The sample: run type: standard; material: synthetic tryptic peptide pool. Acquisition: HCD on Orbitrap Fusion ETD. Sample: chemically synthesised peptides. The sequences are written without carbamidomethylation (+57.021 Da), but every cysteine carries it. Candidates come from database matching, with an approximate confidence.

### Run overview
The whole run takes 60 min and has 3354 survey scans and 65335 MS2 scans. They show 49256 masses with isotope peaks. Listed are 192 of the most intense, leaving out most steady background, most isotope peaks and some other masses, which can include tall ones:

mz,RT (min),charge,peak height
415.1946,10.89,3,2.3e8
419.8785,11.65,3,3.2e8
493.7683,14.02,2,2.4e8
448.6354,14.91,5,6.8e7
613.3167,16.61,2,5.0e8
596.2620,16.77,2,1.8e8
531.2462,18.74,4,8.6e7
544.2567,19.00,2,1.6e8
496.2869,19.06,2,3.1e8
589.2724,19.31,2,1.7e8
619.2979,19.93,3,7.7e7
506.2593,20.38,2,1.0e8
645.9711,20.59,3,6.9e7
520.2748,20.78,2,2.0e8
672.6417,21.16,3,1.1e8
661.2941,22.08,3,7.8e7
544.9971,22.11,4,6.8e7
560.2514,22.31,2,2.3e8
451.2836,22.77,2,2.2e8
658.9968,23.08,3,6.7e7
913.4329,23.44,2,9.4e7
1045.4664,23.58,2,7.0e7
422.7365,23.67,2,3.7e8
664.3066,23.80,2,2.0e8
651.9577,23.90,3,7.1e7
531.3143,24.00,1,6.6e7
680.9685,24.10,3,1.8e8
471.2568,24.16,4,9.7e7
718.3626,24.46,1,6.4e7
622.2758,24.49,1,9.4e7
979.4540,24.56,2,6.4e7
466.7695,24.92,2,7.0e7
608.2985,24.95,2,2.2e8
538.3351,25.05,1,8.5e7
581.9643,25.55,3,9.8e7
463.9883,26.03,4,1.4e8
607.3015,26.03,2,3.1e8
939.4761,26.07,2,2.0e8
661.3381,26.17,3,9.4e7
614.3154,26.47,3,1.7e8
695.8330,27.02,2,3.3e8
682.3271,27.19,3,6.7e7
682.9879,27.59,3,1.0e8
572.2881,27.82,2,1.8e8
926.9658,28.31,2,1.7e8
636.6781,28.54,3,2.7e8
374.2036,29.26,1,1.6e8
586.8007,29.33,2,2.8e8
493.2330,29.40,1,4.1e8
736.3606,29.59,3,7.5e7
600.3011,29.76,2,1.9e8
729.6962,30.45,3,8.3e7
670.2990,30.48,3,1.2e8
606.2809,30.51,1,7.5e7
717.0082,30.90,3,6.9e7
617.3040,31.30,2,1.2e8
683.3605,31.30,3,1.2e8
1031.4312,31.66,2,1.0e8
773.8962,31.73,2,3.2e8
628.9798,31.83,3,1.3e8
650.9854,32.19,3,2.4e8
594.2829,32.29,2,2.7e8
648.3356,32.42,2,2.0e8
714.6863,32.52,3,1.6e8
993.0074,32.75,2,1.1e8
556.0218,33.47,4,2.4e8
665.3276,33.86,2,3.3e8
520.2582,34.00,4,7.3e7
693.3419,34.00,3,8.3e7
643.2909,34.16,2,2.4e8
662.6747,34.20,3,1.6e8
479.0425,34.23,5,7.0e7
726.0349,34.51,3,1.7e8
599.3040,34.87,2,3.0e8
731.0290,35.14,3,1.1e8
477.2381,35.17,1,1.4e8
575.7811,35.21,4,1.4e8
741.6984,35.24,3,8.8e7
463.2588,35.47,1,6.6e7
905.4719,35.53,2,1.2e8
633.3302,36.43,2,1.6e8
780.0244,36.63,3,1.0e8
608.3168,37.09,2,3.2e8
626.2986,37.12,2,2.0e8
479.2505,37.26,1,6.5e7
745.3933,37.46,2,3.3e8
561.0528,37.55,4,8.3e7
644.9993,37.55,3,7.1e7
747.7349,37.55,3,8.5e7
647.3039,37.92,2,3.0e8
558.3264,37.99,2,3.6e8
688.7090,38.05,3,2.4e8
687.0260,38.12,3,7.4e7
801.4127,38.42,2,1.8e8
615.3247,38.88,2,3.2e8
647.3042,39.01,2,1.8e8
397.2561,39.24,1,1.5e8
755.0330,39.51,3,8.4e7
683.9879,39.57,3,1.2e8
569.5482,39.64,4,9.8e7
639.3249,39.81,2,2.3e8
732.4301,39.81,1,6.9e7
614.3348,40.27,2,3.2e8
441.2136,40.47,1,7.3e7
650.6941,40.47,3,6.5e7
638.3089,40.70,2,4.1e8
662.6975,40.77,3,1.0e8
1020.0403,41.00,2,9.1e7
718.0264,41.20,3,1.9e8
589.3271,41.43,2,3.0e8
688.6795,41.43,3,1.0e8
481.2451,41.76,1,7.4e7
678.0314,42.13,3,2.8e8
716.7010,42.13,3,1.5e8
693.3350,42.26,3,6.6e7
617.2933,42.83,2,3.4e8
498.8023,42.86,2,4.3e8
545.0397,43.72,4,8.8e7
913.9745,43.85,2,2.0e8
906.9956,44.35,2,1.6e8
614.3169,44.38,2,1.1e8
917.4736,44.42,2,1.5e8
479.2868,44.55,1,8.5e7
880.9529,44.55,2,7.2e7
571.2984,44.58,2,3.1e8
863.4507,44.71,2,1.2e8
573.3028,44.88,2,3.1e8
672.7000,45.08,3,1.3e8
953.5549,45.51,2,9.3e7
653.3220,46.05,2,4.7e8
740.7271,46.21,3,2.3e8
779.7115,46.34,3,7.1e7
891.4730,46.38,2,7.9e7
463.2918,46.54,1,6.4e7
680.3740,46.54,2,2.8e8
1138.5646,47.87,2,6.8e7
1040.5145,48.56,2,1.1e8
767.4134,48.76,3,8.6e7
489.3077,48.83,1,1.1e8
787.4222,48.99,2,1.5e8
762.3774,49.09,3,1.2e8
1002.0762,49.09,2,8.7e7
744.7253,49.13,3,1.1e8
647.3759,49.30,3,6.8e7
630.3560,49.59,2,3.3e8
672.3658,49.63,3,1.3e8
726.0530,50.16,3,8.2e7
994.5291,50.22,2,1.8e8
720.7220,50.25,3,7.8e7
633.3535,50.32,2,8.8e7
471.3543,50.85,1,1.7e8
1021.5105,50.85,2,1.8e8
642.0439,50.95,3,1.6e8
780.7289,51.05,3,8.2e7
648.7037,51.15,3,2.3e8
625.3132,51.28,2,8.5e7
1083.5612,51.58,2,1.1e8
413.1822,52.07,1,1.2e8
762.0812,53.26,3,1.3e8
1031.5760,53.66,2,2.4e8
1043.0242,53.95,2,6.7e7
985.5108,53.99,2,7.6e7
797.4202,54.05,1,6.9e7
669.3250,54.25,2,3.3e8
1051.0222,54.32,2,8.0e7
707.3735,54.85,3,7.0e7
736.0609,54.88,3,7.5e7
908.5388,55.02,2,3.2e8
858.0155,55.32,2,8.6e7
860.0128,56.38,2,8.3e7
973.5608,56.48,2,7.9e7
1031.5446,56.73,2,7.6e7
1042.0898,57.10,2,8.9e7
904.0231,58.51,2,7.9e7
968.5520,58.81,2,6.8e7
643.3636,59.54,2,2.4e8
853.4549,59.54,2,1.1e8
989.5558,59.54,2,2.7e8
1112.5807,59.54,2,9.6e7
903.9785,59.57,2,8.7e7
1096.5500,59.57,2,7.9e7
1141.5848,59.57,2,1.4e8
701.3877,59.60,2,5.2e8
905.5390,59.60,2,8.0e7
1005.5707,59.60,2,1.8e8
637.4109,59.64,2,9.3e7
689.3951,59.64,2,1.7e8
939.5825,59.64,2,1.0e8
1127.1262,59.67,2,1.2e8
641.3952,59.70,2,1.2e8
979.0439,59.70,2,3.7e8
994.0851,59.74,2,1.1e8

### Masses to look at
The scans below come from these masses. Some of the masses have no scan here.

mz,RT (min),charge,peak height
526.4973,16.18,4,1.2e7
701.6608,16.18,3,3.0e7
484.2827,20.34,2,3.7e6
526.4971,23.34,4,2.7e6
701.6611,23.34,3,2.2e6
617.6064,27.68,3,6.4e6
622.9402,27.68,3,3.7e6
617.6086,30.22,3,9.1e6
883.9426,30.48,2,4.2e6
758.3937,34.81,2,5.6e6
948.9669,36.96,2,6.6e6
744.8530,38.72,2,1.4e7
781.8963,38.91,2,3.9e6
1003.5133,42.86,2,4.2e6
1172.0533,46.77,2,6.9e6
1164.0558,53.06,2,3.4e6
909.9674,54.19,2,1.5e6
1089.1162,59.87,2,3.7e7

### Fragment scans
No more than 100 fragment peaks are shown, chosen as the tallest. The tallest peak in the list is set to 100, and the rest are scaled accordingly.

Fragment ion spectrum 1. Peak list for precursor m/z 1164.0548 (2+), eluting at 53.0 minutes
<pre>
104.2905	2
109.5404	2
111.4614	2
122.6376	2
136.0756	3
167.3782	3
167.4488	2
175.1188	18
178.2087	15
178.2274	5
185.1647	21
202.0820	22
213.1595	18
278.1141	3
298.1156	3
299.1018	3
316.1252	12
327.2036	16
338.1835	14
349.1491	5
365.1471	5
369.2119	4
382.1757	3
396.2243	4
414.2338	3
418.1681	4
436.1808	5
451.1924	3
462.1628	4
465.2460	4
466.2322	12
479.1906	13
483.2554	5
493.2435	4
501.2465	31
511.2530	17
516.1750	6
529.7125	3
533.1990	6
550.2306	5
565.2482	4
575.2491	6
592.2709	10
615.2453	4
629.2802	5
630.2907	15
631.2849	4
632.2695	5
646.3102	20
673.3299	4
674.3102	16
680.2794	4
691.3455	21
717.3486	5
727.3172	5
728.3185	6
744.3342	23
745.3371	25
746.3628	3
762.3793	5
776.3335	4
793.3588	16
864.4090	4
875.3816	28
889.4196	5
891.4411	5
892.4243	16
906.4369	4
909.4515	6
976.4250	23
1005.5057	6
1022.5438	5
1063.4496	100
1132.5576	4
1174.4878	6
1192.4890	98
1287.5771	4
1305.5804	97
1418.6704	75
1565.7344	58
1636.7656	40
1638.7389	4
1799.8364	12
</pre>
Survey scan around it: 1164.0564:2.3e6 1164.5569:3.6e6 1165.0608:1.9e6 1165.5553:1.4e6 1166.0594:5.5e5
Call: VLNSNYAFLLESTMNEYYR
P(correct): 99%
Matched peaks: 136.0756 (immonium Y), 175.1188 (y1), 185.1647 (a2), 202.0820 (int. NS), 213.1595 (b2), 278.1141 (int. NY), 298.1156 (int. NSN-H2O), 316.1252 (int. NSN), 327.2036 (b3), 338.1835 (y2), 349.1491 (int. NYA), 365.1471 (int. SNY), 382.1757 (int. YAF), 396.2243 (b4-H2O), 414.2338 (b4), 436.1808 (int. SNYA), 479.1906 (int. NSNY), 501.2465 (y3), 511.2530 (b5-NH3), 630.2907 (y4), 631.2849 (y4 13C), 673.3299 (b6-H2O), 674.3102 (b6-NH3), 691.3455 (b6), 727.3172 (y5-NH3), 744.3342 (y5), 762.3793 (b7), 875.3816 (y6), 891.4411 (b8-H2O), 892.4243 (b8-NH3), 909.4515 (b8), 976.4250 (y7), 1005.5057 (b9-NH3), 1022.5438 (b9), 1063.4496 (y8), 1174.4878 (y9-H2O), 1192.4890 (y9), 1287.5771 (y10-H2O), 1305.5804 (y10), 1418.6704 (y11), 1565.7344 (y12), 1636.7656 (y13), 1799.8364 (y14)

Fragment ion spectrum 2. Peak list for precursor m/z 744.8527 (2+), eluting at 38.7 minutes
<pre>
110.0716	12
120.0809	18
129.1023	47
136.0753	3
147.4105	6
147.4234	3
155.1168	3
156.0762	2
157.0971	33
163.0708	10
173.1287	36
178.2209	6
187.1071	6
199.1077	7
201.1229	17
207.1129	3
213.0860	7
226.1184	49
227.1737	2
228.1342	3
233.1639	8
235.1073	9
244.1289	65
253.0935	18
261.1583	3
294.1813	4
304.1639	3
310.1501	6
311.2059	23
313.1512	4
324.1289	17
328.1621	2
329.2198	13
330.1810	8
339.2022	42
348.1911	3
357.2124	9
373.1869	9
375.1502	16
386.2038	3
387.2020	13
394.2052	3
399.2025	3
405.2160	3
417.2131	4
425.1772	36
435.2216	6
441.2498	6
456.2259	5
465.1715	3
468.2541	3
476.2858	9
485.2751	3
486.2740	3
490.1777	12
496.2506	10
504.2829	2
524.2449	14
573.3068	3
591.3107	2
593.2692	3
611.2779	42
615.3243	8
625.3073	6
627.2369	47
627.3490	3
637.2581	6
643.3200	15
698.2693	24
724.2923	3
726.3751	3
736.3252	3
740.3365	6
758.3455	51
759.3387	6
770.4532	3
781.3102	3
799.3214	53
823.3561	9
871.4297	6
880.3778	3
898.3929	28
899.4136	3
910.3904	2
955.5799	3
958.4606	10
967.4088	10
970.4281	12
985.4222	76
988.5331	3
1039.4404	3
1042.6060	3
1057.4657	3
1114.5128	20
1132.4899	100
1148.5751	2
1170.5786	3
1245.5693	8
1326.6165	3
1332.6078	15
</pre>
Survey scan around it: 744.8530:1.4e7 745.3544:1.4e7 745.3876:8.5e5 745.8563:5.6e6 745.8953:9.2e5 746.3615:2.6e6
Call: GVSIFSVTAHDPDSG
P(correct): 99%
Matched peaks: 110.0716 (immonium H), 120.0809 (immonium F), 129.1023 (a2), 157.0971 (b2), 163.0708 (y2), 173.1287 (int. SI-CO), 187.1071 (int. VS), 201.1229 (int. SI), 207.1129 (int. FS-CO), 213.0860 (int. DP), 226.1184 (b3-H2O), 233.1639 (int. IF-CO), 235.1073 (int. FS), 244.1289 (b3), 253.0935 (int. HD), 261.1583 (int. IF), 310.1501 (int. TAH), 324.1289 (int. AHD), 329.2198 (a4), 330.1810 (int. SIF-H2O), 339.2022 (b4-H2O), 348.1911 (int. SIF), 357.2124 (b4), 375.1502 (y4), 425.1772 (int. TAHD), 435.2216 (int. SIFS), 465.1715 (int. HDPD), 476.2858 (a5), 486.2740 (b5-H2O), 490.1777 (y5), 504.2829 (b5), 573.3068 (b6-H2O), 591.3107 (b6), 627.2369 (y6), 698.2693 (y7), 781.3102 (y8-H2O), 799.3214 (y8), 880.3778 (y9-H2O), 898.3929 (y9), 967.4088 (y10-H2O), 985.4222 (y10), 1132.4899 (y11), 1245.5693 (y12), 1332.6078 (y13)

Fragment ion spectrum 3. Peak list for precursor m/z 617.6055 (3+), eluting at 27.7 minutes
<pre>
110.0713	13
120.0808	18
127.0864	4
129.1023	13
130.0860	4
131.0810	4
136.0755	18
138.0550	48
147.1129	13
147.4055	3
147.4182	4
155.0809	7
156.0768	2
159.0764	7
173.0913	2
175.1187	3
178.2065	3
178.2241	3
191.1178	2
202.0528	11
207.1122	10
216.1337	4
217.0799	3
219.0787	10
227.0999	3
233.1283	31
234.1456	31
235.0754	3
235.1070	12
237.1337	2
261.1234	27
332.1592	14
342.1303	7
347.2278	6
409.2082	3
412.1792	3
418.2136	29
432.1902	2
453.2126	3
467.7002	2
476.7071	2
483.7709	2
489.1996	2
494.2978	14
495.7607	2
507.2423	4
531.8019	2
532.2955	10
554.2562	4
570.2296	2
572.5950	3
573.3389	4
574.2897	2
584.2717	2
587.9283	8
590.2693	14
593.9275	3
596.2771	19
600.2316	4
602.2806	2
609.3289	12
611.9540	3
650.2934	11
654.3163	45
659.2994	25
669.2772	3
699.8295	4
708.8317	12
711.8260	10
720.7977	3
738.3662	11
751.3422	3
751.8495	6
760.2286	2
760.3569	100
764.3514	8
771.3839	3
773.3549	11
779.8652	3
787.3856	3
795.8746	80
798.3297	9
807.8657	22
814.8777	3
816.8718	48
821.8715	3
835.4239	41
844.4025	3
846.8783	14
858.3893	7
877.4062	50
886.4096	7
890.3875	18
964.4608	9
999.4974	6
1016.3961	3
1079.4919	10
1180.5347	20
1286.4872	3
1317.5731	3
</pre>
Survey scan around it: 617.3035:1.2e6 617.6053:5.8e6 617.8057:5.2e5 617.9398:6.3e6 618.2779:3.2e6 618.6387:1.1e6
Call: SMSEVHTDEPEDFISK
P(correct): 90%
Matched peaks: 110.0713 (immonium H), 120.0808 (immonium F), 129.1023 (y1-H2O), 130.0860 (y1-NH3), 147.1129 (y1), 216.1337 (y2-H2O), 219.0787 (b2), 234.1456 (y2), 342.1303 (int. DEP), 347.2278 (y3), 409.2082 (y7-H2O^2), 418.2136 (y7^2), 453.2126 (int. SEVH), 489.1996 (int. PEDF), 494.2978 (y4), 602.2806 (int. PEDFI), 609.3289 (y5), 650.2934 (y11-H2O^2), 659.2994 (y11^2), 699.8295 (y12-H2O^2), 708.8317 (y12^2), 738.3662 (y6), 764.3514 (y13-H2O^2), 773.3549 (y13^2), 807.8657 (y14-H2O^2), 816.8718 (y14^2), 835.4239 (y7), 964.4608 (y8), 1016.3961 (b9), 1079.4919 (y9), 1180.5347 (y10)

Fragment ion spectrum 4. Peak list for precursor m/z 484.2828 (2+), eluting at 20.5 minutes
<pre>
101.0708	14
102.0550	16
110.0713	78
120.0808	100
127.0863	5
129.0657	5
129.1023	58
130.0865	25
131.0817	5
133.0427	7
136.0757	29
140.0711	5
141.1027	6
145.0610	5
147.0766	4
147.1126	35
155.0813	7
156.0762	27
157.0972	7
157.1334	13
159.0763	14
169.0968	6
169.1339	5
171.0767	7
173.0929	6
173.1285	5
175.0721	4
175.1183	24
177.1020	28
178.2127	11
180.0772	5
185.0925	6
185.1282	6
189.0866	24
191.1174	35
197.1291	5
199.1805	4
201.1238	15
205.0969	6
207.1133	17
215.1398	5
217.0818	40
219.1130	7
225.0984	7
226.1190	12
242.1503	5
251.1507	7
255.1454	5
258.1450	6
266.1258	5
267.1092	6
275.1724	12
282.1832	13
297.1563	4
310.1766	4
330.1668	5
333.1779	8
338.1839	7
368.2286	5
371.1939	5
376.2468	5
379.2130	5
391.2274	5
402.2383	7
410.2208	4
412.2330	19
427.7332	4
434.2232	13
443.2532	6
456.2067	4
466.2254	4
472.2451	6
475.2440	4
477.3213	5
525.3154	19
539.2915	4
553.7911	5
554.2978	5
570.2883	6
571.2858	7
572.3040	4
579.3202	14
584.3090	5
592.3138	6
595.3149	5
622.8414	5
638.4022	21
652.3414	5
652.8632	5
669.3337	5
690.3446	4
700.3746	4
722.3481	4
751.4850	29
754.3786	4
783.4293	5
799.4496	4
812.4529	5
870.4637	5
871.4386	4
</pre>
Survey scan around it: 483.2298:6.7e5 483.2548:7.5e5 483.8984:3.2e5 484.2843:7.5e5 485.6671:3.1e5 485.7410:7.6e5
Call: SELLLHQK
P(correct): 99%
Matched peaks: 101.0708 (immonium Q), 102.0550 (immonium E), 110.0713 (immonium H), 129.1023 (y1-H2O), 130.0865 (y1-NH3), 147.1126 (y1), 189.0866 (a2), 217.0818 (b2), 258.1450 (y2-NH3), 275.1724 (y2), 330.1668 (b3), 376.2468 (y6^2), 379.2130 (int. LHQ), 412.2330 (y3), 443.2532 (b4), 477.3213 (int. LLLH), 525.3154 (y4), 638.4022 (y5), 751.4850 (y6)

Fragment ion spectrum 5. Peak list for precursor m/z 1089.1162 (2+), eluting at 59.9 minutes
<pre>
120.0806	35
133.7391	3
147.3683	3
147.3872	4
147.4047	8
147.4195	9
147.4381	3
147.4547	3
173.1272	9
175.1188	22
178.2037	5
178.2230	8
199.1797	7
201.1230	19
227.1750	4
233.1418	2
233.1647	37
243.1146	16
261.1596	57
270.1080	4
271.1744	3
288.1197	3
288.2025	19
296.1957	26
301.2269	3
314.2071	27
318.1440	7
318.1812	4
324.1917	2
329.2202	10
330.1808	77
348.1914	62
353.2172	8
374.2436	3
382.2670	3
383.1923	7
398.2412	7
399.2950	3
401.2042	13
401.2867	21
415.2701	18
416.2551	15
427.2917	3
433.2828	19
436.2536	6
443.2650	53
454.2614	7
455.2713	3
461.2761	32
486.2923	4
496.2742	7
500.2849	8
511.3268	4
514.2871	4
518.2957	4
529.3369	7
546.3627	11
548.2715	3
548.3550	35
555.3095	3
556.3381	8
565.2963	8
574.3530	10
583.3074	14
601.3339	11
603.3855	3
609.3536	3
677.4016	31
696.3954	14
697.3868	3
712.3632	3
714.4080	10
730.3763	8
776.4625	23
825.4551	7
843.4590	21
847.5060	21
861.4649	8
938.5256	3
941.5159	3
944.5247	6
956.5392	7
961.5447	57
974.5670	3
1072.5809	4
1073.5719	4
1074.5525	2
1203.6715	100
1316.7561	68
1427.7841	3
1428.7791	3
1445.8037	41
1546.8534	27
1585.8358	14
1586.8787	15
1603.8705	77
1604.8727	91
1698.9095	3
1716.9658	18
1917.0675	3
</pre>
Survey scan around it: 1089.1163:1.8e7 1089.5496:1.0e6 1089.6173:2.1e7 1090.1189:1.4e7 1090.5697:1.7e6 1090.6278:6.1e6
Call: FLSLLGTEIIENAVEFILR
P(correct): 99%
Matched peaks: 120.0806 (immonium F), 173.1272 (int. LS-CO), 175.1188 (y1), 199.1797 (int. LL-CO), 201.1230 (int. LS), 227.1750 (int. LL), 233.1647 (a2), 261.1596 (b2), 270.1080 (int. GTE-H2O), 271.1744 (y2-NH3), 288.1197 (int. GTE), 288.2025 (y2), 296.1957 (int. LSL-H2O), 314.2071 (int. LSL), 330.1808 (b3-H2O), 348.1914 (b3), 374.2436 (int. FIL), 401.2042 (int. LGTE), 401.2867 (y3), 427.2917 (int. LSLL), 433.2828 (a4), 443.2650 (b4-H2O), 461.2761 (b4), 548.3550 (y4), 677.4016 (y5), 776.4625 (y6), 843.4590 (b8-H2O), 847.5060 (y7), 861.4649 (b8), 944.5247 (y8-NH3), 956.5392 (b9-H2O), 961.5447 (y8), 1072.5809 (y9-H2O), 1073.5719 (y9-H2O 13C), 1203.6715 (y10), 1316.7561 (y11), 1427.7841 (y12-H2O), 1428.7791 (y12-NH3), 1445.8037 (y12), 1546.8534 (y13), 1603.8705 (y14), 1604.8727 (y14 13C), 1716.9658 (y15), 1917.0675 (y17)

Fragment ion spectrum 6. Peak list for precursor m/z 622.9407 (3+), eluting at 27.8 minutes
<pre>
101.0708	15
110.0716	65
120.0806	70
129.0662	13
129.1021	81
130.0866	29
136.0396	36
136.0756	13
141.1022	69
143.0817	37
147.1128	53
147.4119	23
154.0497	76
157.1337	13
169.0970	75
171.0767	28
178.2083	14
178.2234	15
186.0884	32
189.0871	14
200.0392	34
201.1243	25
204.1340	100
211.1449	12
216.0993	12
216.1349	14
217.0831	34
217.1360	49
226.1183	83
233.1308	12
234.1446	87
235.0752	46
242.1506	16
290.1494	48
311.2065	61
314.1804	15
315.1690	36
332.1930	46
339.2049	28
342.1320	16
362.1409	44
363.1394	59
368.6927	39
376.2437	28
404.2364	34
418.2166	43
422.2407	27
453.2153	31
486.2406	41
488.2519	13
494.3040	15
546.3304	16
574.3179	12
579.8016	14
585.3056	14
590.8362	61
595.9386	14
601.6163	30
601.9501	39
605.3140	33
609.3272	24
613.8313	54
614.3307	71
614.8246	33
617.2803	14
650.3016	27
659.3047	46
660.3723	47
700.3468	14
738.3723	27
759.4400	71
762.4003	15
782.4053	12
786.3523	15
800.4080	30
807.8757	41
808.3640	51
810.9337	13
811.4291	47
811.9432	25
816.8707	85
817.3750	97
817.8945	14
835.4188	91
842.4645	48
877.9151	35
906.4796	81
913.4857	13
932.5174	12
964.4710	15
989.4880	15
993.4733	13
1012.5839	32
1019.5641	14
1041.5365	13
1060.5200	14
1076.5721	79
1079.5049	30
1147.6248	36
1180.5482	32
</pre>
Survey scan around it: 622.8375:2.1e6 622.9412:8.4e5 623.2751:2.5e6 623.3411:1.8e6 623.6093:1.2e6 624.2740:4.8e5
Compared with scan 3, the neutral mass is about 16.01 Da heavier. Shared peaks include that scan's y6, y7, y7^2, y8, y9, y10, y11^2 and y14^2.
Call: SM[Oxidation]SEVHTDEPEDFISK
P(correct): 99%
Matched peaks: 110.0716 (immonium H), 120.0806 (immonium F), 129.1021 (y1-H2O), 130.0866 (y1-NH3), 147.1128 (y1), 171.0767 (b2-CH4SO), 216.1349 (y2-H2O), 234.1446 (y2), 235.0752 (b2), 342.1320 (int. DEP), 418.2166 (y7^2), 453.2153 (int. SEVH), 494.3040 (y4), 601.6163 (precursor-CH4SO^3), 601.9501 (precursor-CH4SO^3 13C), 609.3272 (y5), 617.2803 (precursor-NH3^3), 650.3016 (y11-H2O^2), 659.3047 (y11^2), 738.3723 (y6), 807.8757 (y14-H2O^2), 808.3640 (y14-H2O^2 13C), 816.8707 (y14^2), 817.3750 (y14^2 13C), 835.4188 (y7), 964.4710 (y8), 1079.5049 (y9), 1180.5482 (y10)

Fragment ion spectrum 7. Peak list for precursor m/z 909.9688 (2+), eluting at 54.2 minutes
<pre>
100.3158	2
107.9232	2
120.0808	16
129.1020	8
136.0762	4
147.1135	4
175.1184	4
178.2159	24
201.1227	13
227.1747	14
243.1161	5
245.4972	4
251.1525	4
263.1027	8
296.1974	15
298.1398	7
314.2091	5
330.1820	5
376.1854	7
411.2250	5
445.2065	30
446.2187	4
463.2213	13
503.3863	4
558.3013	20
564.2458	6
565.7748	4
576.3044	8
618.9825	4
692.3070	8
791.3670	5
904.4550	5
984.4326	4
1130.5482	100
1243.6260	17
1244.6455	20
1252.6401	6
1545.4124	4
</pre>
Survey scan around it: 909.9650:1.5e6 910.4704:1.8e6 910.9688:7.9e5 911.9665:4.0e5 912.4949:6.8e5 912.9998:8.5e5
Call: FDLSLLPELVQCQEK
P(correct): 99%
Matched peaks: 120.0808 (immonium F), 129.1020 (y1-H2O), 147.1135 (y1), 201.1227 (int. LS), 227.1747 (int. LL), 263.1027 (b2), 296.1974 (int. LSL-H2O), 314.2091 (int. LSL), 376.1854 (b3), 445.2065 (b4-H2O), 463.2213 (b4), 558.3013 (b5-H2O), 564.2458 (y4), 565.7748 (y9^2), 576.3044 (b5), 692.3070 (y5), 791.3670 (y6), 904.4550 (y7), 1130.5482 (y9), 1243.6260 (y10), 1244.6455 (y10 13C)

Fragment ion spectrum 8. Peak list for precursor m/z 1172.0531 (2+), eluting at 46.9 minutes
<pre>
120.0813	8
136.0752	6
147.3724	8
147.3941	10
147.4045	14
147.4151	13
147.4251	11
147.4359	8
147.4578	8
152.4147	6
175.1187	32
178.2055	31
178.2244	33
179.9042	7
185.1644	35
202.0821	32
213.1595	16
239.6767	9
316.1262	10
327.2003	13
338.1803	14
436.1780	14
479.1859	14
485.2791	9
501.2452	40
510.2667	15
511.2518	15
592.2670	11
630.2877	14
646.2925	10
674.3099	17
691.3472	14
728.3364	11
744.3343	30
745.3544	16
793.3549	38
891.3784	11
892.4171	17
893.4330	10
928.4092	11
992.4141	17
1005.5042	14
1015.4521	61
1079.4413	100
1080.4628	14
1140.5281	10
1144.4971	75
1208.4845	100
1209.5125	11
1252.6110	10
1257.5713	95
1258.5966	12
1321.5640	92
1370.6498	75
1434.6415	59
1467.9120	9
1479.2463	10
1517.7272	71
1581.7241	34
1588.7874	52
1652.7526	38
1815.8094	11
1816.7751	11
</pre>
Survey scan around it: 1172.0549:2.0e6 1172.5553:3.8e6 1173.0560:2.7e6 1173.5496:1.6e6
Relative to scan 1, this peptide measures about 16.00 Da heavier. Shared peaks include that scan's b2, b3, b6, y1, y2, y3, y4 and y5. Moved by the same mass: scan 1's y6 to 891.3784, y7 to 992.4141, y8 to 1079.4413, y9 to 1208.4845, y10 to 1321.5640.
Call: VLNSNYAFLLESTM[Oxidation]NEYYR
P(correct): 99%
Matched peaks: 120.0813 (immonium F), 136.0752 (immonium Y), 175.1187 (y1), 185.1644 (a2), 202.0821 (int. NS), 213.1595 (b2), 316.1262 (int. NSN), 327.2003 (b3), 338.1803 (y2), 436.1780 (int. SNYA), 479.1859 (int. NSNY), 501.2452 (y3), 510.2667 (b5-H2O), 511.2518 (b5-NH3), 630.2877 (y4), 674.3099 (b6-NH3), 691.3472 (b6), 744.3343 (y5), 745.3544 (b7-NH3), 891.3784 (y6), 892.4171 (b8-NH3), 893.4330 (b8-NH3 13C), 928.4092 (y7-CH4SO), 992.4141 (y7), 1005.5042 (b9-NH3), 1015.4521 (y8-CH4SO), 1079.4413 (y8), 1080.4628 (y8 13C), 1144.4971 (y9-CH4SO), 1208.4845 (y9), 1257.5713 (y10-CH4SO), 1321.5640 (y10), 1370.6498 (y11-CH4SO), 1434.6415 (y11), 1517.7272 (y12-CH4SO), 1581.7241 (y12), 1652.7526 (y13), 1815.8094 (y14)

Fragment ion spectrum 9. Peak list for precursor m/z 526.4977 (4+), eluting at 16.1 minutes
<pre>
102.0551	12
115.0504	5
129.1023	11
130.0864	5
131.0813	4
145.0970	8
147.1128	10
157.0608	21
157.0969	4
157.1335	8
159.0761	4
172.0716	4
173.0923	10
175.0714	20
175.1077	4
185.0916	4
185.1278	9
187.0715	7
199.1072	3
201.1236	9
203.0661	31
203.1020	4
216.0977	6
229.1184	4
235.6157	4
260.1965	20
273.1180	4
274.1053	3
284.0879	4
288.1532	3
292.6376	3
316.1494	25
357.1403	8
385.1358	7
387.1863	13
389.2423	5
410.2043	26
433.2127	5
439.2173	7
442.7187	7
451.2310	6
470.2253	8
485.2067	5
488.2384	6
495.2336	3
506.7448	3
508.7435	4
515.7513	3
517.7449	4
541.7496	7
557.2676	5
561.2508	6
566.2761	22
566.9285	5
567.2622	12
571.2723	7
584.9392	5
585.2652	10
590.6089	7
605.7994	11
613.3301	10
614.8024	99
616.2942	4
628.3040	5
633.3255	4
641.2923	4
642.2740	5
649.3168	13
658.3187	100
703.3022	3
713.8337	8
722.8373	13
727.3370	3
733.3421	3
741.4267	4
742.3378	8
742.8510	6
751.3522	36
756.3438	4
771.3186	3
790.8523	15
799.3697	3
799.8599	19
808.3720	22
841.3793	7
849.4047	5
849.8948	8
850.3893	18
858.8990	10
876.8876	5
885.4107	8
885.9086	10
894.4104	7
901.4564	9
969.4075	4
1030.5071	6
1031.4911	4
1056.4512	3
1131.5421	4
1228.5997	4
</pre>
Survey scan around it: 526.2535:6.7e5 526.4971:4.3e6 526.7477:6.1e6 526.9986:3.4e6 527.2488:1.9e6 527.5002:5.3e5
Call: SDIATNGESPTECKSHELK
P(correct): 99%
Matched peaks: 102.0551 (immonium E), 129.1023 (y1-H2O), 130.0864 (y1-NH3), 145.0970 (int. AT-CO), 147.1128 (y1), 157.0969 (int. SP-CO), 157.1335 (int. IA-CO), 159.0761 (int. GE-CO), 172.0716 (int. NG), 173.0923 (int. AT), 175.0714 (a2), 185.0916 (int. SP), 185.1278 (int. IA), 187.0715 (int. GE), 199.1072 (int. PT), 201.1236 (int. DI-CO), 203.0661 (b2), 216.0977 (int. TN), 229.1184 (int. DI), 260.1965 (y2), 273.1180 (int. TNG), 274.1053 (int. GES), 288.1532 (a3), 316.1494 (b3), 387.1863 (b4), 389.2423 (y3), 410.2043 (y10^3), 439.2173 (y11^3), 442.7187 (y7-NH3^2), 451.2310 (y7^2), 470.2253 (b5-H2O), 488.2384 (b5), 506.7448 (y8-H2O^2), 515.7513 (y8^2), 557.2676 (y9-H2O^2), 566.2761 (y9^2), 605.7994 (y10-H2O^2), 613.3301 (y5), 614.8024 (y10^2), 641.2923 (b7-H2O), 642.2740 (b7-NH3), 649.3168 (y11-H2O^2), 658.3187 (y11^2), 703.3022 (int. PTECKS), 713.8337 (y12-H2O^2), 722.8373 (y12^2), 741.4267 (y6), 742.3378 (y13-H2O^2), 742.8510 (y13-H2O^2 13C), 751.3522 (y13^2), 771.3186 (b8-NH3), 799.3697 (y14-H2O^2), 799.8599 (y14-NH3^2), 808.3720 (y14^2), 849.8948 (y15-H2O^2), 850.3893 (y15-NH3^2), 858.8990 (y15^2), 885.4107 (y16-H2O^2), 885.9086 (y16-NH3^2), 894.4104 (y16^2), 901.4564 (y7), 1030.5071 (y8), 1056.4512 (b11-NH3), 1131.5421 (y9), 1228.5997 (y10)

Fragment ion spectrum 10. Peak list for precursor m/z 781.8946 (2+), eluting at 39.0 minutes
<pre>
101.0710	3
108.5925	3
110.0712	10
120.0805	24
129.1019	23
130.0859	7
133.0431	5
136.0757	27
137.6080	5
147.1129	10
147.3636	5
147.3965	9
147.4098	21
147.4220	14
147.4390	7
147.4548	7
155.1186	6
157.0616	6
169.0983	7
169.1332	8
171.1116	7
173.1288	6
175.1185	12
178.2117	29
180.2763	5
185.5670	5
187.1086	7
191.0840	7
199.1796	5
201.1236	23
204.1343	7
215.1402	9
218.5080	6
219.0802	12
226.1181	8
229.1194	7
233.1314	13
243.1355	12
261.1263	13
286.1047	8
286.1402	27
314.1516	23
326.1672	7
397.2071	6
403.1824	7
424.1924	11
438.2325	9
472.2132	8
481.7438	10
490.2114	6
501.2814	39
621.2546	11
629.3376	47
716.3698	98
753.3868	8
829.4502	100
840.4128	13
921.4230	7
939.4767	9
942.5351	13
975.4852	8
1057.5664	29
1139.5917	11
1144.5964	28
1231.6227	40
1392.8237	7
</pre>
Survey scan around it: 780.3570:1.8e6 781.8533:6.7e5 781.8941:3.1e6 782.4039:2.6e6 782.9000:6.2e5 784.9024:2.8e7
Call: MSLSSDILSGAPTAGR
P(correct): 99%
Matched peaks: 169.0983 (int. AP), 173.1288 (int. SL-CO), 175.1185 (y1), 191.0840 (a2), 201.1236 (int. SL), 219.0802 (b2), 226.1181 (int. GAP), 229.1194 (int. DI), 314.1516 (b3-H2O), 403.1824 (int. LSSD), 501.2814 (y5), 621.2546 (b6), 629.3376 (y7), 716.3698 (y8), 829.4502 (y9), 942.5351 (y10), 1057.5664 (y11), 1144.5964 (y12), 1231.6227 (y13)

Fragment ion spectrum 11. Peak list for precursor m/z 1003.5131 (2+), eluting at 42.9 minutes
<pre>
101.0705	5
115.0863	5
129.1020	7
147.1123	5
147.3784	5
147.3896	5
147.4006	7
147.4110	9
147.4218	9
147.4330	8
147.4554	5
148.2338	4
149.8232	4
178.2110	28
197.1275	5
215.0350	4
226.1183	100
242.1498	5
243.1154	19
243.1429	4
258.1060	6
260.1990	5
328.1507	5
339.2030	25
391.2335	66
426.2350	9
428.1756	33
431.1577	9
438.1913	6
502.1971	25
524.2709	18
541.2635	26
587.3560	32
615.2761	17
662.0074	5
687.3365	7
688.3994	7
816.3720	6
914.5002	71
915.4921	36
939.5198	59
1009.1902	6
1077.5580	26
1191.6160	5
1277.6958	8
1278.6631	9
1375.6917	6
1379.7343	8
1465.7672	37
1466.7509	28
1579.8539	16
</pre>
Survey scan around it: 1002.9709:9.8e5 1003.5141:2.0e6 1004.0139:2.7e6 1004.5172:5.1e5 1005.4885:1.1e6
Call: SDPQISTSLYPETPVPFK
P(correct): 99%
Matched peaks: 101.0705 (immonium Q), 129.1020 (y1-H2O), 147.1123 (y1), 328.1507 (int. PET), 339.2030 (int. PQI), 391.2335 (y3), 426.2350 (int. PQIS), 428.1756 (b4), 524.2709 (int. PETPV), 541.2635 (b5), 587.3560 (y5), 688.3994 (y6), 816.3720 (b8), 914.5002 (y8), 915.4921 (y8 13C), 1077.5580 (y9), 1277.6958 (y11), 1465.7672 (y13), 1466.7509 (y13 13C)

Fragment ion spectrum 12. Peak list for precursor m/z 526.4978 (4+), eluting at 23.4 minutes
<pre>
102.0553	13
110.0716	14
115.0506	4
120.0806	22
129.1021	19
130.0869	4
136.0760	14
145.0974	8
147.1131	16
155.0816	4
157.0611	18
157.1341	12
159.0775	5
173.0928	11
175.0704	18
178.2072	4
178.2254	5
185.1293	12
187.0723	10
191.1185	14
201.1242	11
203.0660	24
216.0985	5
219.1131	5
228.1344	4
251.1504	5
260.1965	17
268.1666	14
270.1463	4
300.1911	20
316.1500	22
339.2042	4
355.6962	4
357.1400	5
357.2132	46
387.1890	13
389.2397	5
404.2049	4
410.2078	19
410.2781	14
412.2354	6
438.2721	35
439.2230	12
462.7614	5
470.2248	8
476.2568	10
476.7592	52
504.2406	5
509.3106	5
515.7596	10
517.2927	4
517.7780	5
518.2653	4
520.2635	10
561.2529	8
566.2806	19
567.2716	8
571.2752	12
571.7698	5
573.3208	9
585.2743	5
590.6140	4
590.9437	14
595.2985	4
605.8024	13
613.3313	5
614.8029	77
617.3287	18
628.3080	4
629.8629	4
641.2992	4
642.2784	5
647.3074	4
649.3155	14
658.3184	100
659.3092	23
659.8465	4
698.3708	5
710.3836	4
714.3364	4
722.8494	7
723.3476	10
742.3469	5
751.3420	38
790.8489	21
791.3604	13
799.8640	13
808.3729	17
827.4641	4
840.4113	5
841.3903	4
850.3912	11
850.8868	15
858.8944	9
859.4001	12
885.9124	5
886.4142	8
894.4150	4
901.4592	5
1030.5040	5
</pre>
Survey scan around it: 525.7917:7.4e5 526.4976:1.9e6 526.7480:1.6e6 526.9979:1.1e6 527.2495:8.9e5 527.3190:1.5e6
The same precursor as scan 9, but 7 min later. Recurring here: that scan's y10^3, y11^2, y11^3, y12^2, y13^2, y14^2, y15^2 and y16^2.
Call: SDIATNGESPTECKSHELK
P(correct): 99%
Matched peaks: 102.0553 (immonium E), 110.0716 (immonium H), 129.1021 (y1-H2O), 130.0869 (y1-NH3), 145.0974 (int. AT-CO), 147.1131 (y1), 155.0816 (int. AT-H2O), 157.1341 (int. IA-CO), 159.0775 (int. GE-CO), 173.0928 (int. AT), 175.0704 (a2), 185.1293 (int. IA), 187.0723 (int. GE), 203.0660 (b2), 216.0985 (int. TN), 260.1965 (y2), 316.1500 (b3), 387.1890 (b4), 389.2397 (y3), 410.2078 (y10^3), 439.2230 (y11^3), 470.2248 (b5-H2O), 515.7596 (y8^2), 566.2806 (y9^2), 605.8024 (y10-H2O^2), 613.3313 (y5), 614.8029 (y10^2), 641.2992 (b7-H2O), 642.2784 (b7-NH3), 649.3155 (y11-H2O^2), 658.3184 (y11^2), 659.3092 (b7), 714.3364 (y12-NH3^2), 722.8494 (y12^2), 723.3476 (y12^2 13C), 742.3469 (y13-H2O^2), 751.3420 (y13^2), 799.8640 (y14-NH3^2), 808.3729 (y14^2), 850.3912 (y15-NH3^2), 850.8868 (y15-NH3^2 13C), 858.8944 (y15^2), 859.4001 (y15^2 13C), 885.9124 (y16-NH3^2), 886.4142 (y16-NH3^2 13C), 894.4150 (y16^2), 901.4592 (y7), 1030.5040 (y8)

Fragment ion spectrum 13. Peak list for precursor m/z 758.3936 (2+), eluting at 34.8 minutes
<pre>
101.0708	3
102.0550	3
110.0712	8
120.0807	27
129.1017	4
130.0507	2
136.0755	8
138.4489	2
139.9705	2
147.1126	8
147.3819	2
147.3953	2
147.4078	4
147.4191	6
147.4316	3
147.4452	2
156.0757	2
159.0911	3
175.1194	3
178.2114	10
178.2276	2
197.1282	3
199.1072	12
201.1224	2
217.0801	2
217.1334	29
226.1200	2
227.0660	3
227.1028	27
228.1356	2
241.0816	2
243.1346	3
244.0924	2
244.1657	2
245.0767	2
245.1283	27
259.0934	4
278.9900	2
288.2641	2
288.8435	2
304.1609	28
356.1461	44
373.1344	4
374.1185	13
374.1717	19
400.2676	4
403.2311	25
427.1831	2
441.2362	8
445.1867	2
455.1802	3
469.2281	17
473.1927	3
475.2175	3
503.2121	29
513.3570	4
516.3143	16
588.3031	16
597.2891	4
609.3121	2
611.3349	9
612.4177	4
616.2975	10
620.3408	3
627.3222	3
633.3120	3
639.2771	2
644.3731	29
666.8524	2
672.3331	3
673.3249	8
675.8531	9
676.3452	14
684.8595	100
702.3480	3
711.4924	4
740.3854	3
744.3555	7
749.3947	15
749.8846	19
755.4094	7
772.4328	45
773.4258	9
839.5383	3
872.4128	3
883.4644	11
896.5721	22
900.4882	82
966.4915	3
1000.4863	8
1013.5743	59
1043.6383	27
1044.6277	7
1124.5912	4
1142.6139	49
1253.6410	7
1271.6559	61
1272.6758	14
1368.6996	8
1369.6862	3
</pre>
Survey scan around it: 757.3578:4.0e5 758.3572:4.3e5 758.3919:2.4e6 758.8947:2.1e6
Call: FPEEIQQQIVRE
P(correct): 99%
Matched peaks: 101.0708 (immonium Q), 102.0550 (immonium E), 120.0807 (immonium F), 130.0507 (y1-H2O), 199.1072 (int. PE-CO), 217.1334 (a2), 227.1028 (int. PE), 241.0816 (int. EE-H2O), 243.1346 (int. EI), 245.1283 (b2), 259.0934 (int. EE), 304.1609 (y2), 356.1461 (int. PEE), 374.1717 (b3), 403.2311 (y3), 469.2281 (int. PEEI), 475.2175 (a4), 503.2121 (b4), 516.3143 (y4), 588.3031 (a5), 597.2891 (int. PEEIQ), 616.2975 (b5), 644.3731 (y5), 684.8595 (b11^2), 744.3555 (b6), 749.3947 (precursor-H2O^2), 749.8846 (precursor-NH3^2), 755.4094 (y6-NH3), 772.4328 (y6), 773.4258 (y6 13C), 872.4128 (b7), 883.4644 (y7-NH3), 900.4882 (y7), 1013.5743 (y8), 1142.6139 (y9), 1253.6410 (y10-H2O), 1271.6559 (y10), 1272.6758 (y10 13C)

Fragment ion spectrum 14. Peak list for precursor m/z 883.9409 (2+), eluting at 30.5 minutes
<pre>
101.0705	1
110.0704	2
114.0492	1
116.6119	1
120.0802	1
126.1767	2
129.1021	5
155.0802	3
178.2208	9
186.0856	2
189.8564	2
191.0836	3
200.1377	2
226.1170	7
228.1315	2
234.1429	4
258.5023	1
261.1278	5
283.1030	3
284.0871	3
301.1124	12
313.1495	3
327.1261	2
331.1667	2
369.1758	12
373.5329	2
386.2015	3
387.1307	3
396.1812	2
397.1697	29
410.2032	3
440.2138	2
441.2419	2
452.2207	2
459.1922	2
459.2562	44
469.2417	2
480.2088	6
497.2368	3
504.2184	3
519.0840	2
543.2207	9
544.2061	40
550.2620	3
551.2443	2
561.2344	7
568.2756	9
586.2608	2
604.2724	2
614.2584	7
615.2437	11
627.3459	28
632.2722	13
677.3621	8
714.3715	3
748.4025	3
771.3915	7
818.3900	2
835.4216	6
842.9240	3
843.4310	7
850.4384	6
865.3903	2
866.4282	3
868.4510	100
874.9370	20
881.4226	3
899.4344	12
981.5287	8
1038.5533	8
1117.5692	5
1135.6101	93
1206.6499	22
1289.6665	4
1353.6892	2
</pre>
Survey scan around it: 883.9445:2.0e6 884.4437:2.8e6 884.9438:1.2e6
Call: GDLM[Oxidation]QAPGLPGSPAPQSK
P(correct): 95%
Matched peaks: 101.0705 (immonium Q), 129.1021 (y1-H2O), 155.0802 (int. PG), 226.1170 (int. PQ), 234.1429 (y2), 261.1278 (int. LM[Oxidation]), 313.1495 (int. PQS), 369.1758 (b4-CH4SO), 410.2032 (int. PGSPA), 441.2419 (y4-H2O), 459.2562 (y4), 497.2368 (b5-CH4SO), 504.2184 (int. DLM[Oxidation]Q), 543.2207 (b5-H2O), 544.2061 (b5-NH3), 561.2344 (b5), 568.2756 (b6-CH4SO), 604.2724 (a6), 614.2584 (b6-H2O), 615.2437 (b6-NH3), 627.3459 (y6), 632.2722 (b6), 714.3715 (y7), 771.3915 (y8), 835.4216 (b9-CH4SO), 850.4384 (y9-H2O), 868.4510 (y9), 874.9370 (precursor-H2O^2), 881.4226 (b9-H2O), 899.4344 (b9), 981.5287 (y10), 1038.5533 (y11), 1135.6101 (y12), 1206.6499 (y13)

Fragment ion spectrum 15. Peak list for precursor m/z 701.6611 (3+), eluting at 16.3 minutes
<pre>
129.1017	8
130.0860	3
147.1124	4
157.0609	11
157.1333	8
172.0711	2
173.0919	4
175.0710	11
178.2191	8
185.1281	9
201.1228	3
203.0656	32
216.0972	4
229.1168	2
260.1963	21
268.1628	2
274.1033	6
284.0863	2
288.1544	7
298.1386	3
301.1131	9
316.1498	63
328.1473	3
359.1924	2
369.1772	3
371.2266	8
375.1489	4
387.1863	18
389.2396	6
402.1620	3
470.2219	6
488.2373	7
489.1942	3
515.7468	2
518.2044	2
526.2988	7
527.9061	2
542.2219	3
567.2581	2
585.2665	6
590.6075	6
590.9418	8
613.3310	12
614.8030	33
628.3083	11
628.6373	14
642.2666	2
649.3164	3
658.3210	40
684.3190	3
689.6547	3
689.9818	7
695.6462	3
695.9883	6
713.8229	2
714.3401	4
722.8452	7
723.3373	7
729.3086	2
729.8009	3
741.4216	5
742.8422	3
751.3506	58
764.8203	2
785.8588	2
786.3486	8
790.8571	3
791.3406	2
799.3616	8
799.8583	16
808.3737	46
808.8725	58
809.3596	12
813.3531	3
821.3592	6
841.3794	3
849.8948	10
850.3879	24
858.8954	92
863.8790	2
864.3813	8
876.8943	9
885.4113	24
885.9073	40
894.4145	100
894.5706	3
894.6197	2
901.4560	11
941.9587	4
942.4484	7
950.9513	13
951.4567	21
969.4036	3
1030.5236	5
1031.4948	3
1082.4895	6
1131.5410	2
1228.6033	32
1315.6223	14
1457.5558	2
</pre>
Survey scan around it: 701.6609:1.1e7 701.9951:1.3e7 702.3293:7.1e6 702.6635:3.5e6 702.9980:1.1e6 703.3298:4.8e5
The same neutral mass as scan 9, in a different charge state and at about the same time. Recurring here: that scan's y10, y10^2, y11^2, y12^2, y13^2, y14^2, y15^2 and y16^2.
Call: SDIATNGESPTECKSHELK
P(correct): 99%
Matched peaks: 129.1017 (y1-H2O), 130.0860 (y1-NH3), 147.1124 (y1), 157.1333 (int. IA-CO), 172.0711 (int. NG), 173.0919 (int. AT), 175.0710 (a2), 185.1281 (int. IA), 201.1228 (int. DI-CO), 203.0656 (b2), 216.0972 (int. TN), 229.1168 (int. DI), 260.1963 (y2), 274.1033 (int. GES), 288.1544 (a3), 298.1386 (b3-H2O), 301.1131 (int. NGE), 316.1498 (b3), 328.1473 (int. PTE), 359.1924 (a4), 369.1772 (b4-H2O), 371.2266 (y3-H2O), 387.1863 (b4), 389.2396 (y3), 402.1620 (int. TNGE), 470.2219 (b5-H2O), 488.2373 (b5), 515.7468 (y8^2), 526.2988 (y4), 613.3310 (y5), 614.8030 (y10^2), 642.2666 (b7-NH3), 649.3164 (y11-H2O^2), 658.3210 (y11^2), 695.6462 (precursor-H2O^3), 695.9883 (precursor-NH3^3), 722.8452 (y12^2), 723.3373 (y12^2 13C), 741.4216 (y6), 742.8422 (y13-NH3^2), 751.3506 (y13^2), 799.3616 (y14-H2O^2), 799.8583 (y14-NH3^2), 808.3737 (y14^2), 808.8725 (y14^2 13C), 849.8948 (y15-H2O^2), 850.3879 (y15-NH3^2), 858.8954 (y15^2), 885.4113 (y16-H2O^2), 885.9073 (y16-NH3^2), 894.4145 (y16^2), 901.4560 (y7), 941.9587 (y17-H2O^2), 942.4484 (y17-NH3^2), 950.9513 (y17^2), 951.4567 (y17^2 13C), 1131.5410 (y9), 1228.6033 (y10), 1315.6223 (y11)

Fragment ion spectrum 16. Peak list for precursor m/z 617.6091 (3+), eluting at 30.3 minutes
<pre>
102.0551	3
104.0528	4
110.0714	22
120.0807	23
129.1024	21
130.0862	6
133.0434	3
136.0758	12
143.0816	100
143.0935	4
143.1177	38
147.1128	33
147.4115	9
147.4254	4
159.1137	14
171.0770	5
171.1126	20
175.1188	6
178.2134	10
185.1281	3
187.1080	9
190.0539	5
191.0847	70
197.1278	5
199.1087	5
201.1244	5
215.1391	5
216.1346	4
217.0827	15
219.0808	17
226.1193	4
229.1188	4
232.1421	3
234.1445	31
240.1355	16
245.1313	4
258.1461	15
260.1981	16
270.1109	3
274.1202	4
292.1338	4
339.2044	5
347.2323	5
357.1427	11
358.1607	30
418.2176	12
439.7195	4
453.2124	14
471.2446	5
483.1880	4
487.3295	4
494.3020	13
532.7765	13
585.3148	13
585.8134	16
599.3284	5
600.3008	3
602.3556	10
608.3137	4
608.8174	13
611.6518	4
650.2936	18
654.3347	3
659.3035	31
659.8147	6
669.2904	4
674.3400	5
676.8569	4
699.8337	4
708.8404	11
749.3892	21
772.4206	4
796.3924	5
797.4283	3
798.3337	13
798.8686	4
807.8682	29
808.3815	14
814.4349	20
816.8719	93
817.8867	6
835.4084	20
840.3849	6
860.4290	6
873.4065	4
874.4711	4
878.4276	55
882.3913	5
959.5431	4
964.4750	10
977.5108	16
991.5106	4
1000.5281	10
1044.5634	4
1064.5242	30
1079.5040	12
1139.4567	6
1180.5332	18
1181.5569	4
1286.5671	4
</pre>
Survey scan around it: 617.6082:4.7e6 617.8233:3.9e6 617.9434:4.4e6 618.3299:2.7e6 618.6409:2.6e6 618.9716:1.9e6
Same precursor as scan 3, but 3 min later. Shared peaks include that scan's y7, y7^2, y8, y9, y10, y11^2, y12^2 and y14^2.
Call: SMSEVHTDEPEDFISK
P(correct): 99%
Matched peaks: 102.0551 (immonium E), 104.0528 (immonium M), 110.0714 (immonium H), 120.0807 (immonium F), 129.1024 (y1-H2O), 130.0862 (y1-NH3), 147.1128 (y1), 191.0847 (a2), 216.1346 (y2-H2O), 219.0808 (b2), 234.1445 (y2), 347.2323 (y3), 418.2176 (y7^2), 453.2124 (int. SEVH), 483.1880 (int. HTDE), 494.3020 (y4), 650.2936 (y11-H2O^2), 659.3035 (y11^2), 659.8147 (y11^2 13C), 699.8337 (y12-H2O^2), 708.8404 (y12^2), 807.8682 (y14-H2O^2), 808.3815 (y14-NH3^2), 816.8719 (y14^2), 835.4084 (y7), 873.4065 (y15-H2O^2), 882.3913 (y15^2), 964.4750 (y8), 1079.5040 (y9), 1180.5332 (y10)

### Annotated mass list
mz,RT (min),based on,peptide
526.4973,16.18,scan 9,SDIATNGESPTECKSHELK
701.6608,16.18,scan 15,SDIATNGESPTECKSHELK
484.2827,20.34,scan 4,SELLLHQK
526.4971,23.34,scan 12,SDIATNGESPTECKSHELK
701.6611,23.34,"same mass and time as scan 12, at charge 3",SDIATNGESPTECKSHELK
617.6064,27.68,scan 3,SMSEVHTDEPEDFISK
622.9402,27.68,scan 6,SM[Oxidation]SEVHTDEPEDFISK
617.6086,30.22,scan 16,SMSEVHTDEPEDFISK
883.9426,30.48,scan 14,GDLM[Oxidation]QAPGLPGSPAPQSK
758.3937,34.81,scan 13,FPEEIQQQIVRE
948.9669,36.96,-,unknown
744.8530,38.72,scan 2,GVSIFSVTAHDPDSG
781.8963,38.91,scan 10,MSLSSDILSGAPTAGR
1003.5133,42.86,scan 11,SDPQISTSLYPETPVPFK
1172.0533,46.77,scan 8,VLNSNYAFLLESTM[Oxidation]NEYYR
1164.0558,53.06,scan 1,VLNSNYAFLLESTMNEYYR
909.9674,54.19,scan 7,FDLSLLPELVQCQEK
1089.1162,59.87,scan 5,FLSLLGTEIIENAVEFILR